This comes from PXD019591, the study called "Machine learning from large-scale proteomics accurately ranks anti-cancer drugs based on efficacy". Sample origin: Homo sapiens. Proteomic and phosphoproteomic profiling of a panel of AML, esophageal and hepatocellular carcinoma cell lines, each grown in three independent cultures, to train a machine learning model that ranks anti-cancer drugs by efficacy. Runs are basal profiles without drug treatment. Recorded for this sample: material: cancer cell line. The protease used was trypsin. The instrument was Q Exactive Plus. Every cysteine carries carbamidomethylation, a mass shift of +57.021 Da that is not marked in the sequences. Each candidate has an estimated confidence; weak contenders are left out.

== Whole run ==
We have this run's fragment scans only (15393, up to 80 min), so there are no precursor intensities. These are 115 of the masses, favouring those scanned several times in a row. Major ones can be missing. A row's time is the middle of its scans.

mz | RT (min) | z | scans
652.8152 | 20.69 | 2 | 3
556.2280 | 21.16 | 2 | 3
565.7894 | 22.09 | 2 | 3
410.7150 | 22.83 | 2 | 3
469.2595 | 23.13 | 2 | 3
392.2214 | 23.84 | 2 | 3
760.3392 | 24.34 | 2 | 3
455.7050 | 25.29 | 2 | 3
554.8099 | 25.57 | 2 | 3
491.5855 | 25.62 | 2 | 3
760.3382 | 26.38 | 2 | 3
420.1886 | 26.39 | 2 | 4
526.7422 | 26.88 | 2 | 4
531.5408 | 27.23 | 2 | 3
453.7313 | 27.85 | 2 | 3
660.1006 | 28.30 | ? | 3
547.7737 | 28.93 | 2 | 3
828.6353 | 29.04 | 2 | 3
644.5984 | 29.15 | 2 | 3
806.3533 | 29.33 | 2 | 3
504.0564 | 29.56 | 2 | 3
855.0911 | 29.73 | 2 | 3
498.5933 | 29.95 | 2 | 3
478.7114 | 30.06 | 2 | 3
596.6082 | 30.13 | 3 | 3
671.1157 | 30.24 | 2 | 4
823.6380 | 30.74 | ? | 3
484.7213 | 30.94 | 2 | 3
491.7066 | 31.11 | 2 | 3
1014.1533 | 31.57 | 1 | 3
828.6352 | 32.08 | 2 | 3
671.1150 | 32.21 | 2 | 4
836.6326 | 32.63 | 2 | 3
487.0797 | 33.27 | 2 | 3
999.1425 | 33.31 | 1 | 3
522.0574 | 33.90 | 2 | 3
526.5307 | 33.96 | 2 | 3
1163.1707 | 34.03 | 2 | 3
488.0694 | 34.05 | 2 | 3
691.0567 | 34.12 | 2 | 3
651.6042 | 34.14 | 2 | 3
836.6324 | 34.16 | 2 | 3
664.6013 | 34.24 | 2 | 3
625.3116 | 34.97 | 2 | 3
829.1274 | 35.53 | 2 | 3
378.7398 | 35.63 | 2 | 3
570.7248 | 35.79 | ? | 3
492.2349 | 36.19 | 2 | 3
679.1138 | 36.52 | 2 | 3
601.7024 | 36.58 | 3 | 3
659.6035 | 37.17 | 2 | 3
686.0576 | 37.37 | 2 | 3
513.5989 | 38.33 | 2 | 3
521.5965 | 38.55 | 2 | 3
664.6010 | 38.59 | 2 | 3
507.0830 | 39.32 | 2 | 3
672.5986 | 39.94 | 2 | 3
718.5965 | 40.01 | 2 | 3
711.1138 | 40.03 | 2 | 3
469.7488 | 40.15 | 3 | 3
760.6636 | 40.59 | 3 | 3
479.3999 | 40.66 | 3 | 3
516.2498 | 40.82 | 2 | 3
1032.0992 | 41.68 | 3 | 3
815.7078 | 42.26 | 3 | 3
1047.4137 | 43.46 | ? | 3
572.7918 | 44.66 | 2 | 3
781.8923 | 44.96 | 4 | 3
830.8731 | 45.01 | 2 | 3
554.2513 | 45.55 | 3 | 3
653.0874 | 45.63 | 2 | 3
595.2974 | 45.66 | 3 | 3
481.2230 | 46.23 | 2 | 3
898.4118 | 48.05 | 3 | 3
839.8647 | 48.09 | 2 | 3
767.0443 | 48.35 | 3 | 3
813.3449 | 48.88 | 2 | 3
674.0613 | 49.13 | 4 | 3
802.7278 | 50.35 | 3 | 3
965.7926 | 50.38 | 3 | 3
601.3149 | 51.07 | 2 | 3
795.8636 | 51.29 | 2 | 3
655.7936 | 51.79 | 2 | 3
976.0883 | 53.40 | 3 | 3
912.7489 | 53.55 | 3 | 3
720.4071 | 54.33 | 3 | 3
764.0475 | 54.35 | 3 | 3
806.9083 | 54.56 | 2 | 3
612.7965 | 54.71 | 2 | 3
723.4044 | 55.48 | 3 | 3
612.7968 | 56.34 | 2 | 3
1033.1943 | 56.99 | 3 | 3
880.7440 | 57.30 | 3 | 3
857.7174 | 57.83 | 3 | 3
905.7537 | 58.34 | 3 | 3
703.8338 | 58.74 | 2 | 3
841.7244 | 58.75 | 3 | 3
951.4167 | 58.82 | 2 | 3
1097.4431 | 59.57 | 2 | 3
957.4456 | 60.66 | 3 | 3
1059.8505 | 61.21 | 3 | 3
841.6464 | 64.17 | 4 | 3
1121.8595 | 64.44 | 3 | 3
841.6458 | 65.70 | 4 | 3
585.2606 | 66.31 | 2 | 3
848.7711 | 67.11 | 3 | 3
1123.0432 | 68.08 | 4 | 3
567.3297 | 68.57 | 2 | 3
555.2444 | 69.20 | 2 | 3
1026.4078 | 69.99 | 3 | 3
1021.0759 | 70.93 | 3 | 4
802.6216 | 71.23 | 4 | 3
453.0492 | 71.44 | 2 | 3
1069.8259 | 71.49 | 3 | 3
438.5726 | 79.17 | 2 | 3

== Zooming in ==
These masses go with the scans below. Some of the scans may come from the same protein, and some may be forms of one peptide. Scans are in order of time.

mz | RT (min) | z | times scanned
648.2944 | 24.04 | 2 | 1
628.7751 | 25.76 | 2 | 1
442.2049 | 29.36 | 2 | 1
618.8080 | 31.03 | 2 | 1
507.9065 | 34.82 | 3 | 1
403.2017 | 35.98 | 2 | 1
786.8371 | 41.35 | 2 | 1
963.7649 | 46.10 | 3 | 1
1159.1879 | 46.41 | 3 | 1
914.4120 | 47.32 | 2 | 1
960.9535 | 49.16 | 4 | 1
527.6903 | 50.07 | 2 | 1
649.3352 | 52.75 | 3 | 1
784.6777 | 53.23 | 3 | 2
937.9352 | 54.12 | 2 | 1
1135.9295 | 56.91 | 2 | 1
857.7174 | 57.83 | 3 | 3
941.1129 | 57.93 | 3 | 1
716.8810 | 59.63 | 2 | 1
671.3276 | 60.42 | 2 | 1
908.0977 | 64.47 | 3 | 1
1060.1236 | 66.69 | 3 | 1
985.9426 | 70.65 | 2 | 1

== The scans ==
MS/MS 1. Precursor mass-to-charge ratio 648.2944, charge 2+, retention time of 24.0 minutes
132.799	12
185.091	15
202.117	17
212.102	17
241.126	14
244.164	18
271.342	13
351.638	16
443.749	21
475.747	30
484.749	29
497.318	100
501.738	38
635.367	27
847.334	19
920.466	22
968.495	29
Sequence: QTPM[+15.9949]ASS[+79.9663]PRPK (confidence 85%); QTPM[+15.9949]AS[+79.9663]SPRPK (confidence 5%)
From: Heterochromatin protein 1-binding protein 3 (HP1BP3, Q5SSJ5)
Ion assignments, assuming the first: a2 = 202.117, b2-H2O = 212.102, y2 = 244.164, y9-H3PO4^2+ = 484.749, y4 = 497.318, y9-H3PO4 = 968.495

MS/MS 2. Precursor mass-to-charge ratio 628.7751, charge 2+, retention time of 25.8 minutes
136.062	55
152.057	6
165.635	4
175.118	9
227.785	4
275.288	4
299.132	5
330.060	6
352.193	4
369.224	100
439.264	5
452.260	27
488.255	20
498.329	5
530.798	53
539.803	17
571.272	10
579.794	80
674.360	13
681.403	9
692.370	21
Sequence: NS[+79.9663]PVTKT[+79.9663]PPR (confidence 90%)
From: Eukaryotic translation initiation factor 4E-binding protein 1 (EIF4EBP1, Q13541)
Ion assignments: y1 = 175.118, y3-NH3 = 352.193, y3 = 369.224, y8-H3PO4^2+ = 439.264, y4-H3PO4 = 452.260, y8^2+ = 488.255, precursor-H3PO4^2+ = 579.794, y6-H3PO4 = 681.403

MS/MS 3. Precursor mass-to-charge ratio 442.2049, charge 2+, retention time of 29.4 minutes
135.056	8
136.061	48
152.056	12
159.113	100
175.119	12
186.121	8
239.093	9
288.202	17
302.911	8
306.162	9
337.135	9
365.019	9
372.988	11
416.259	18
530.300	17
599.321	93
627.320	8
Sequence: SVS[+79.9663]NGALR (confidence 90%); S[+79.9663]VSNGALR (confidence 5%)
From: Tyrosine-protein phosphatase non-receptor type 14 (PTPN14, Q15678)
Ion assignments, assuming the first: a2 = 159.113, y1 = 175.119, y2 = 288.202, y4 = 416.259, y5 = 530.300, y6-H3PO4 = 599.321

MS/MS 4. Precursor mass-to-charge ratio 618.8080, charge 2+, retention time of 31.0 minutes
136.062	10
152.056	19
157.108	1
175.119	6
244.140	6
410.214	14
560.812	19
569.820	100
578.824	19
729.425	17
Sequence: RSPS[+79.9663]PLGTSVR (confidence 85%); anything else (confidence 15%)
From: Pleckstrin homology-like domain family B member 2 (PHLDB2, Q86SQ0)
Ion assignments: y1-H2O = 157.108, y1 = 175.119, b2 = 244.140, b4-H3PO4 = 410.214, precursor-H3PO4^2+ = 569.820, y7 = 729.425

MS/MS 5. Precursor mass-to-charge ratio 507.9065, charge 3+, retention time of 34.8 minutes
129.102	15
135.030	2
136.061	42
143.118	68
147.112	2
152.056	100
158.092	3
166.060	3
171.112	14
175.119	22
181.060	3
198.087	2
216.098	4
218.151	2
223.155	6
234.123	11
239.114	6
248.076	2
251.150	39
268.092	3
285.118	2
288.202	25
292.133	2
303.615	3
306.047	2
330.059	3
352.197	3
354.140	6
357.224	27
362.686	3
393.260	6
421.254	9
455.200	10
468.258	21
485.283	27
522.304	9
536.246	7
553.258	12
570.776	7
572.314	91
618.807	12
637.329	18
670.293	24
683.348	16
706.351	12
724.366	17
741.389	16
Sequence: GILHTDSQSQS[+79.9663]LR (confidence 99%)
From: Tyrosine-protein phosphatase non-receptor type 14 (PTPN14, Q15678)
Ion assignments: a2 = 143.118, y1-NH3 = 158.092, b2 = 171.112, y1 = 175.119, internal SQ-H2O = 198.087, internal SQ = 216.098, internal LH-CO = 223.155, internal HT = 239.114, internal LH = 251.150, y2 = 288.202, y4^2+ = 292.133, internal LHT = 352.197, internal HTD = 354.140, y3-H3PO4 = 357.224, b7^2+ = 362.686, a4 = 393.260, b4 = 421.254, y3 = 455.200, y4-H3PO4 = 485.283, b5 = 522.304, y10-H3PO4^2+ = 570.776, y5-H3PO4 = 572.314, b6 = 637.329, y5 = 670.293, b7-H2O = 706.351, b7 = 724.366

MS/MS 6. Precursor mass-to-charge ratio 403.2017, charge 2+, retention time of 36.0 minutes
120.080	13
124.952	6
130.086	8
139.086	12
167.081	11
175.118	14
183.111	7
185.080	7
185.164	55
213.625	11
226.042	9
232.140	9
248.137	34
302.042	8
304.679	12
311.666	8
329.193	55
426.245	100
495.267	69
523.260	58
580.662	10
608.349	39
Sequence: VLS[+79.9663]PPGR (confidence 99%)
From: Thioredoxin reductase 3 (TXNRD3, Q86VQ6)
Ion assignments: y1 = 175.118, a2 = 185.164, y4^2+ = 213.625, y2 = 232.140, y5-H3PO4^2+ = 248.137, y6-H3PO4^2+ = 304.679, y3 = 329.193, y4 = 426.245, y5-H3PO4 = 495.267, y6-H3PO4 = 608.349

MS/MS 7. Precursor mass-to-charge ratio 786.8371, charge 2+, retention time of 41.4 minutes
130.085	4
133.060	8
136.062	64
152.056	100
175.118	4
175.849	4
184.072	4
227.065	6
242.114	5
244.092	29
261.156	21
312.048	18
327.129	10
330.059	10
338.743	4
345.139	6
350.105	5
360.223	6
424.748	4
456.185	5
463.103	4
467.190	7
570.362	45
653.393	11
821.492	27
Sequence: DQTAS[+79.9663]APAT[+79.9663]PLVNK (confidence 95%)
From: Cordon-bleu protein-like 1 (COBLL1, Q53SF7)
Ion assignments: y1-NH3 = 130.085, b2-NH3 = 227.065, b2 = 244.092, y2 = 261.156, b3-H2O = 327.129, b3 = 345.139, y3 = 360.223, y5 = 570.362, y6-H3PO4 = 653.393, y8-H3PO4 = 821.492

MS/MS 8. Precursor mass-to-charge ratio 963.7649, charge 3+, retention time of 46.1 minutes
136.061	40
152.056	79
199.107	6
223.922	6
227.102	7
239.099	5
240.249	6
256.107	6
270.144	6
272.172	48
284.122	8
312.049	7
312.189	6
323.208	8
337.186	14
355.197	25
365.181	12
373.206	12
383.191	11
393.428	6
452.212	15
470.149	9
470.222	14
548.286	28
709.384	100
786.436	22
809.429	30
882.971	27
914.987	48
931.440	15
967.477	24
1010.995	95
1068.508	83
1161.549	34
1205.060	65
Sequence: [-17.0265]-QATVSWDSGGSDEAPPKPSRPGYPS[+79.9663]PR (confidence 85%); [-17.0265]-QATVSWDSGGSDEAPPKPS[+79.9663]RPGYPSPR (confidence 5%)
From: Focal adhesion kinase 1 (PTK2, Q05397)
Ion assignments, assuming the first: y2 = 272.172, b3 = 284.122, internal PPK = 323.208, a4 = 355.197, b4-H2O = 365.181, b4 = 383.191, b5-H2O = 452.212, b5 = 470.222, y10-H3PO4^2+ = 548.286, y13-H3PO4^2+ = 709.384, y15-H3PO4^2+ = 809.429, y19-H3PO4^2+ = 967.477, y20-H3PO4^2+ = 1010.995, y21-H3PO4^2+ = 1068.508, y22-H3PO4^2+ = 1161.549, y23-H3PO4^2+ = 1205.060

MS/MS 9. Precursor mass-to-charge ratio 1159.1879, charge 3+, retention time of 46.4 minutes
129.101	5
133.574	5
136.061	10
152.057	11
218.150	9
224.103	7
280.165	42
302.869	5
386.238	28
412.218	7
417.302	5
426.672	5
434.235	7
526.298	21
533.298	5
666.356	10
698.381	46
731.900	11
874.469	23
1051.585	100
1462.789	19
Sequence: no confident match

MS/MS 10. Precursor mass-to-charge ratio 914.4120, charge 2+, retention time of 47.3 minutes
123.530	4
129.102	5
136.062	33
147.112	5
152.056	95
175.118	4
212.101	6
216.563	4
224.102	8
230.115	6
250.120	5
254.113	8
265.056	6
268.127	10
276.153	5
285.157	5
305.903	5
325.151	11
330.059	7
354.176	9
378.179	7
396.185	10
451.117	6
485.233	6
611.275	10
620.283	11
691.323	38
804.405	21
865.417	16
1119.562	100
Sequence: S[+79.9663]PTQSQPAFLATNEEK (confidence 80%); SPTQS[+79.9663]QPAFLATNEEK (confidence 10%); SPT[+79.9663]QSQPAFLATNEEK (confidence 5%)
From: Coiled-coil domain-containing protein 14 (CCDC14, Q49A88)
Ion assignments, assuming the first: y1-H2O = 129.102, y1 = 147.112, internal TQ-H2O = 212.101, internal TQ = 230.115, b2 = 265.056, b3-H3PO4 = 268.127, y2 = 276.153, b4-H3PO4 = 396.185, b6-H3PO4 = 611.275, y5 = 620.283, y6 = 691.323, y7 = 804.405, precursor-H3PO4^2+ = 865.417, y10 = 1119.562

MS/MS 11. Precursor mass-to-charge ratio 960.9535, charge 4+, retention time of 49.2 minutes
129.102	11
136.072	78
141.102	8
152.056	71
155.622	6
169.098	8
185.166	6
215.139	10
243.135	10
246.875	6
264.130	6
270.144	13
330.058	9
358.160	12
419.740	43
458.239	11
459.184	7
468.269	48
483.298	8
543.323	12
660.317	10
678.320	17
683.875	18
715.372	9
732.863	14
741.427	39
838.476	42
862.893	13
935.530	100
Sequence: LEDVS[+79.9663]KPPAYAYPATPSSHPTSPPPAS[+79.9663]PPPTPGITR (confidence 15%); LEDVSKPPAYAYPAT[+79.9663]PSSHPTSPPPAS[+79.9663]PPPTPGITR (confidence 10%); LEDVSKPPAYAYPATPSSHPTS[+79.9663]PPPAS[+79.9663]PPPTPGITR (confidence 10%); LEDVSKPPAY[+79.9663]AYPATPSSHPTSPPPAS[+79.9663]PPPTPGITR (confidence 10%); anything else (confidence 55%)
From: Trinucleotide repeat-containing gene 18 protein (TNRC18, O15417), if the peptide is right
Ion assignments, assuming the first: internal PA-CO = 141.102, internal PA = 169.098, a2 = 215.139, b2 = 243.135, internal PAT = 270.144, b3 = 358.160, y8^2+ = 419.740, y9^2+ = 468.269, y5 = 543.323, y14-H3PO4^2+ = 683.875, y14^2+ = 732.863, y7 = 741.427, y8 = 838.476, y9 = 935.530

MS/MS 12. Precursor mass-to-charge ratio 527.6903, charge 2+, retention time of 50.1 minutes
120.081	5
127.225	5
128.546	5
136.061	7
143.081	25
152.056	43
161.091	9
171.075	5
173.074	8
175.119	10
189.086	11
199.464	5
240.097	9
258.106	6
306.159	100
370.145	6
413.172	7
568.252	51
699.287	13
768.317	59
Sequence: STS[+79.9663]MFDMR (confidence 95%)
From: LIM and calponin homology domains-containing protein 1 (LIMCH1, Q9UPQ0)
Ion assignments: imm. F = 120.081, a2 = 161.091, b2-H2O = 171.075, y1 = 175.119, b2 = 189.086, b3-H3PO4 = 258.106, y2 = 306.159, y4 = 568.252, y5 = 699.287, y6-H3PO4 = 768.317

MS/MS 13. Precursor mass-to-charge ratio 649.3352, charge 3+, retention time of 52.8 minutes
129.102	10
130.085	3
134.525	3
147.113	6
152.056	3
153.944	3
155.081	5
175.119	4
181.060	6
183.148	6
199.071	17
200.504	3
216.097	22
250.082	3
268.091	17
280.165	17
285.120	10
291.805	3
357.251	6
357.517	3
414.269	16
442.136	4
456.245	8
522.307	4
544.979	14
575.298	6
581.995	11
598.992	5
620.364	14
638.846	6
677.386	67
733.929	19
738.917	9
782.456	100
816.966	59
Sequence: SQS[+79.9663]PINCIRPSVLGPLK (confidence 99%)
From: PPP2R1A-PPP2R2A-interacting phosphatase regulator 1 (PABIR1, Q96E09)
Ion assignments: y1-H2O = 129.102, y1-NH3 = 130.085, y1 = 147.113, internal GP = 155.081, b2-NH3 = 199.071, b2 = 216.097, b3-H3PO4 = 285.120, y3 = 357.251, y4 = 414.269, y11^2+ = 620.364, y12^2+ = 677.386, y13^2+ = 733.929, y14^2+ = 782.456, y15-H3PO4^2+ = 816.966

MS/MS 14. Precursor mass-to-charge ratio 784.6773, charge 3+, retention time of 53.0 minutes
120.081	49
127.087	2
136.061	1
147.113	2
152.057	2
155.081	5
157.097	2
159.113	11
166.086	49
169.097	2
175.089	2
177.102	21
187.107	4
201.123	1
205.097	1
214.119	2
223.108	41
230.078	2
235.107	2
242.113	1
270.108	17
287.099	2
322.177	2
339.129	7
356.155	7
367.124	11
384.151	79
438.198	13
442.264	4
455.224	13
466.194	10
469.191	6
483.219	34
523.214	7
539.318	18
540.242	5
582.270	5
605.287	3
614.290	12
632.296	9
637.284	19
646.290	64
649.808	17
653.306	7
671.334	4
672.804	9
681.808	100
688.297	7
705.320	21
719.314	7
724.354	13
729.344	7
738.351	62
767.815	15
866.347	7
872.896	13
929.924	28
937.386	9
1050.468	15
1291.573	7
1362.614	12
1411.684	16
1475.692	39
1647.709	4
Sequence: not identified

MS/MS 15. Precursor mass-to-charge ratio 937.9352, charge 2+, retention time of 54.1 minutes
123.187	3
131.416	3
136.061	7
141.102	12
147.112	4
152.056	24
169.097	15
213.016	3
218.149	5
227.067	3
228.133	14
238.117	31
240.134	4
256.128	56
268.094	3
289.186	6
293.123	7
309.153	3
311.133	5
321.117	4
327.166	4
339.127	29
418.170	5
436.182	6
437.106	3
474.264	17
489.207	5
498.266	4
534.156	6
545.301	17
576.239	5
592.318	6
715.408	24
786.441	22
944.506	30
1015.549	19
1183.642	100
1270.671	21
Sequence: [-17.0265]-QSS[+79.9663]APASPAASAAGLAGQAAK (confidence 70%); [-17.0265]-QS[+79.9663]SAPASPAASAAGLAGQAAK (confidence 30%)
From: Isoform 5 of Calcium/calmodulin-dependent protein kinase type II subunit gamma (CAMK2G, Q13555-5) (or a close relative)
Ion assignments, assuming the first: internal AP-CO = 141.102, y1 = 147.112, internal AP = 169.097, y2 = 218.149, internal PAS-H2O = 238.117, internal APA = 240.134, internal PAS = 256.128, b3-H3PO4 = 268.094, y3 = 289.186, internal APAS = 327.166, b4-H3PO4 = 339.127, b5-H3PO4 = 436.182, b4 = 437.106, y5 = 474.264, b5 = 534.156, y6 = 545.301, y14^2+ = 592.318, y8 = 715.408, y9 = 786.441, y11 = 944.506, y12 = 1015.549, y14 = 1183.642, y15 = 1270.671

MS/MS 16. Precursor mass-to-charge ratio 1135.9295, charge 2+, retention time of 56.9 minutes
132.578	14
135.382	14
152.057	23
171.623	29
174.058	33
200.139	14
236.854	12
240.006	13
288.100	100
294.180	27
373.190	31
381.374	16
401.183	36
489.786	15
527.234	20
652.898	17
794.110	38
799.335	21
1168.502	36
Sequence: [+42.0106]-MNISGSSCGS[+79.9663]PNSADTSSDFK (confidence 50%); [+42.0106]-MNISGSS[+79.9663]CGSPNSADTSSDFK (confidence 15%); [+42.0106]-MNIS[+79.9663]GSSCGSPNSADTSSDFK (confidence 15%); [+42.0106]-MNISGS[+79.9663]SCGSPNSADTSSDFK (confidence 10%)
From: DNA endonuclease RBBP8 (RBBP8, Q99708)
Ion assignments, assuming the first: b1 = 174.058, b2 = 288.100, y2 = 294.180, a3 = 373.190, b3 = 401.183, y7 = 799.335, y11 = 1168.502

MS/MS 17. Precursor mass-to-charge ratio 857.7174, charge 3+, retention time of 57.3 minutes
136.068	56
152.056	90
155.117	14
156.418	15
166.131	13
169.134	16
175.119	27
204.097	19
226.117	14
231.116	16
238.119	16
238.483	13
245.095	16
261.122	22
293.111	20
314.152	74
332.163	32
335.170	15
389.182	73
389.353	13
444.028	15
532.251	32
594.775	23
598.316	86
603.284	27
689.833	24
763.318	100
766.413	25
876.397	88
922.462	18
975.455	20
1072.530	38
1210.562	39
Sequence: VMTIPYQPM[+15.9949]PASS[+79.9663]PVICAGGQDR (confidence 65%); VMTIPYQPM[+15.9949]PAS[+79.9663]SPVICAGGQDR (confidence 15%); VMTIPY[+79.9663]QPM[+15.9949]PASSPVICAGGQDR (confidence 10%)
From: Poly(rC)-binding protein 1 (PCBP1, Q15365)
Ion assignments, assuming the first: y1 = 175.119, internal QP = 226.117, b2 = 231.116, y4^2+ = 238.119, internal PM[+15.9949] = 245.095, internal PY = 261.122, b3-H2O = 314.152, b3 = 332.163, internal PYQ = 389.182, y5 = 532.251, y6 = 603.284, y7 = 763.318, y8 = 876.397, y9 = 975.455, y10 = 1072.530

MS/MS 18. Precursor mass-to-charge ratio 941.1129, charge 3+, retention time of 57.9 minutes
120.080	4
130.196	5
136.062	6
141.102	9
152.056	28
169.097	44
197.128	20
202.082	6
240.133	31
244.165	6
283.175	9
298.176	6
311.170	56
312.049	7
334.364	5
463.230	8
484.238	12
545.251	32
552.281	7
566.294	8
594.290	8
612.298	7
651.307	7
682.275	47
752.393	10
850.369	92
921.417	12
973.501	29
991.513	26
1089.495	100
Sequence: PISADQM[+15.9949]FVSAPVNSTAPAAPAPSSS[+79.9663]PK (confidence 65%); PISADQM[+15.9949]FVSAPVNSTAPAAPAPSS[+79.9663]SPK (confidence 20%); PISADQM[+15.9949]FVSAPVNSTAPAAPAPS[+79.9663]SSPK (confidence 5%)
From: Zinc finger protein 592 (ZNF592, Q92610)
Ion assignments, assuming the first: imm. F = 120.080, internal AP-CO = 141.102, internal AP = 169.097, internal PV = 197.128, internal NS = 202.082, internal APA = 240.133, y2 = 244.165, b3 = 298.176, internal PVN = 311.170, b5 = 484.238, y11^2+ = 545.251, b6-H2O = 594.290, b6 = 612.298, y6 = 682.275, y8-H3PO4 = 752.393, y8 = 850.369, y11-H3PO4 = 991.513, y11 = 1089.495

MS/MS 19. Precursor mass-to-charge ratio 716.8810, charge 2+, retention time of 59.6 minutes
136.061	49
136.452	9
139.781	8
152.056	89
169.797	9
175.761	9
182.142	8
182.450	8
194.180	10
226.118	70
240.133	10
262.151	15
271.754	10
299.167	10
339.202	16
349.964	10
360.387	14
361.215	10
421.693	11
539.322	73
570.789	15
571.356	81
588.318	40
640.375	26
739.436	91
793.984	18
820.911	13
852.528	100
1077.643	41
Sequence: GSLPQLVS[+79.9663]PIVSR (confidence 98%)
From: Multiple PDZ domain protein (MPDZ, O75970)
Ion assignments: internal PQ = 226.118, b3-H2O = 240.133, y2 = 262.151, internal LPQ = 339.202, y3 = 361.215, y10-H3PO4^2+ = 539.322, y5 = 571.356, y10^2+ = 588.318, y6-H3PO4 = 640.375, y7-H3PO4 = 739.436, y8-H3PO4 = 852.528, y10-H3PO4 = 1077.643

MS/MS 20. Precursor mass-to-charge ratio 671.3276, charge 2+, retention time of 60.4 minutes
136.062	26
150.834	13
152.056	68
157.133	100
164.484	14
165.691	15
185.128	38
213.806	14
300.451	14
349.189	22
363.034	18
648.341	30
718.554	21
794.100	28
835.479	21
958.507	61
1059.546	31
Sequence: AITGAS[+79.9663]LADIMAK (confidence 90%)
From: Large ribosomal subunit protein eL24 (RPL24, P83731)
Ion assignments: a2 = 157.133, b2 = 185.128, y3 = 349.189, y6 = 648.341, y10-H3PO4 = 958.507, y11-H3PO4 = 1059.546

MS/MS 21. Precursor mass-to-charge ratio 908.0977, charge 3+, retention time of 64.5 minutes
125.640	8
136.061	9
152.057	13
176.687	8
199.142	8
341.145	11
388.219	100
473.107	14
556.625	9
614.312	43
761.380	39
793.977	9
Sequence: VVGSMPTAGSAGS[+79.9663]VPENLNLFPEPGSK (confidence 25%); VVGS[+79.9663]MPTAGSAGSVPENLNLFPEPGSK (confidence 15%); VVGSMPTAGS[+79.9663]AGSVPENLNLFPEPGSK (confidence 10%); VVGSMPT[+79.9663]AGSAGSVPENLNLFPEPGSK (confidence 5%); anything else (confidence 45%)
From: Stromal membrane-associated protein 2 (SMAP2, Q8WU79), if the peptide is right
Ion assignments, assuming the first: b2 = 199.142, internal PEN = 341.145, y4 = 388.219, y6 = 614.312, y7 = 761.380

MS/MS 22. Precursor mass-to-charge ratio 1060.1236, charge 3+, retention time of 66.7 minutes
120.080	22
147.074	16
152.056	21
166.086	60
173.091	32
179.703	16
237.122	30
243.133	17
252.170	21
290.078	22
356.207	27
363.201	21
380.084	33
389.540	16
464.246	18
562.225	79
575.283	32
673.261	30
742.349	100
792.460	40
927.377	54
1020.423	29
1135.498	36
Sequence: IENDQQHQAAELECEEDVIPDS[+79.9663]PITAF (confidence 60%); anything else (confidence 40%)
From: DNA endonuclease RBBP8 (RBBP8, Q99708), if the peptide is right
Ion assignments: imm. F = 120.080, y1 = 166.086, y2 = 237.122, b2 = 243.133, internal PDS[+79.9663] = 380.084, y8 = 927.377, b17^2+ = 1020.423, b10 = 1135.498

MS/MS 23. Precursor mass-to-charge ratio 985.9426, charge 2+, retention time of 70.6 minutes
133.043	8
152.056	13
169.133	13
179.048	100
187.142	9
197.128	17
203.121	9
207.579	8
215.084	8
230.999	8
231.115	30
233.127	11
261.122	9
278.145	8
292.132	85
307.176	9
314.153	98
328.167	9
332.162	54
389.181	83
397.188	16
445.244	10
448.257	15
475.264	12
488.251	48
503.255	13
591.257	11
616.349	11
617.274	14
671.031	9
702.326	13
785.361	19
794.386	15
Sequence: VMTIPYQPMPASS[+79.9663]PVIC (confidence 60%); VMTIPYQPMPAS[+79.9663]SPVIC (confidence 20%); VMTIPY[+79.9663]QPMPASSPVIC (confidence 5%); anything else (confidence 15%)
From: Poly(rC)-binding protein 1 (PCBP1, Q15365)
Ion assignments, assuming the first: imm. C(cam) = 133.043, internal PV-CO = 169.133, y1 = 179.048, internal PV = 197.128, a2 = 203.121, b2 = 231.115, internal PY-CO = 233.127, internal PY = 261.122, y2 = 292.132, b3-H2O = 314.153, b3 = 332.162, internal PYQ = 389.181, internal PMPA = 397.188, b4 = 445.244, y4 = 488.251, internal PYQPM = 617.274

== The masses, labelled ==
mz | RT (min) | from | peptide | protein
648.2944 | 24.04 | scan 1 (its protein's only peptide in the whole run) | QTPM[+15.9949]ASS[+79.9663]PRPK (site uncertain) | HP1BP3 (rests on one peptide)
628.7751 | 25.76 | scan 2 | NS[+79.9663]PVTKT[+79.9663]PPR | EIF4EBP1
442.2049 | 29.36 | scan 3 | SVS[+79.9663]NGALR (site uncertain) | PTPN14
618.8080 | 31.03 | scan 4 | RSPS[+79.9663]PLGTSVR | PHLDB2
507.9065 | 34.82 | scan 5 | GILHTDSQSQS[+79.9663]LR | PTPN14
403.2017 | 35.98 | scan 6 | VLS[+79.9663]PPGR | TXNRD3
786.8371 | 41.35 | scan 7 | DQTAS[+79.9663]APAT[+79.9663]PLVNK | COBLL1
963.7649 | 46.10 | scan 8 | [-17.0265]-QATVSWDSGGSDEAPPKPSRPGYPS[+79.9663]PR (site uncertain) | PTK2
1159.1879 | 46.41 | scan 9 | unknown | -
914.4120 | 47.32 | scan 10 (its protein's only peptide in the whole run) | S[+79.9663]PTQSQPAFLATNEEK (site uncertain) | CCDC14 (rests on one peptide)
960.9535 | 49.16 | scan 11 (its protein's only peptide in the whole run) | LEDVS[+79.9663]KPPAYAYPATPSSHPTSPPPAS[+79.9663]PPPTPGITR (only a guess) | TNRC18, if the peptide is right (rests on one peptide)
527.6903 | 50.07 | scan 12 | STS[+79.9663]MFDMR | LIMCH1
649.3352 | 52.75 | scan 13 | SQS[+79.9663]PINCIRPSVLGPLK | PABIR1
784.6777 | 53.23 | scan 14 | unknown | -
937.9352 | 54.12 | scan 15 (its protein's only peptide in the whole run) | [-17.0265]-QSS[+79.9663]APASPAASAAGLAGQAAK (site uncertain) | CAMK2G (or a close relative) (rests on one peptide)
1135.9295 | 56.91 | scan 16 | [+42.0106]-MNISGSSCGS[+79.9663]PNSADTSSDFK (site uncertain) | RBBP8
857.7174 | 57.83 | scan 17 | VMTIPYQPM[+15.9949]PASS[+79.9663]PVICAGGQDR (site uncertain) | PCBP1
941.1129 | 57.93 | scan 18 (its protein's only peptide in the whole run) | PISADQM[+15.9949]FVSAPVNSTAPAAPAPSSS[+79.9663]PK (site uncertain) | ZNF592 (rests on one peptide)
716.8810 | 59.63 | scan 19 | GSLPQLVS[+79.9663]PIVSR | MPDZ
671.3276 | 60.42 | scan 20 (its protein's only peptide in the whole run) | AITGAS[+79.9663]LADIMAK | RPL24 (rests on one peptide)
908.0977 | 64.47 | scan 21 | VVGSMPTAGSAGS[+79.9663]VPENLNLFPEPGSK (only a guess) | SMAP2, if the peptide is right
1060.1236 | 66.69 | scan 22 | IENDQQHQAAELECEEDVIPDS[+79.9663]PITAF (uncertain) | RBBP8, if the peptide is right
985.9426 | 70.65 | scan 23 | VMTIPYQPMPASS[+79.9663]PVIC (site uncertain) | PCBP1

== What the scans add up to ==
- Scans 3 and 5: 2 peptides of Tyrosine-protein phosphatase non-receptor type 14 (PTPN14, Q15678). These scans cover residues 455-467 and 758-765 of its 1187 residues.
- Scans 17 and 23: 2 peptides of Poly(rC)-binding protein 1 (PCBP1, Q15365). These scans cover residues 178-200 of its 356 residues.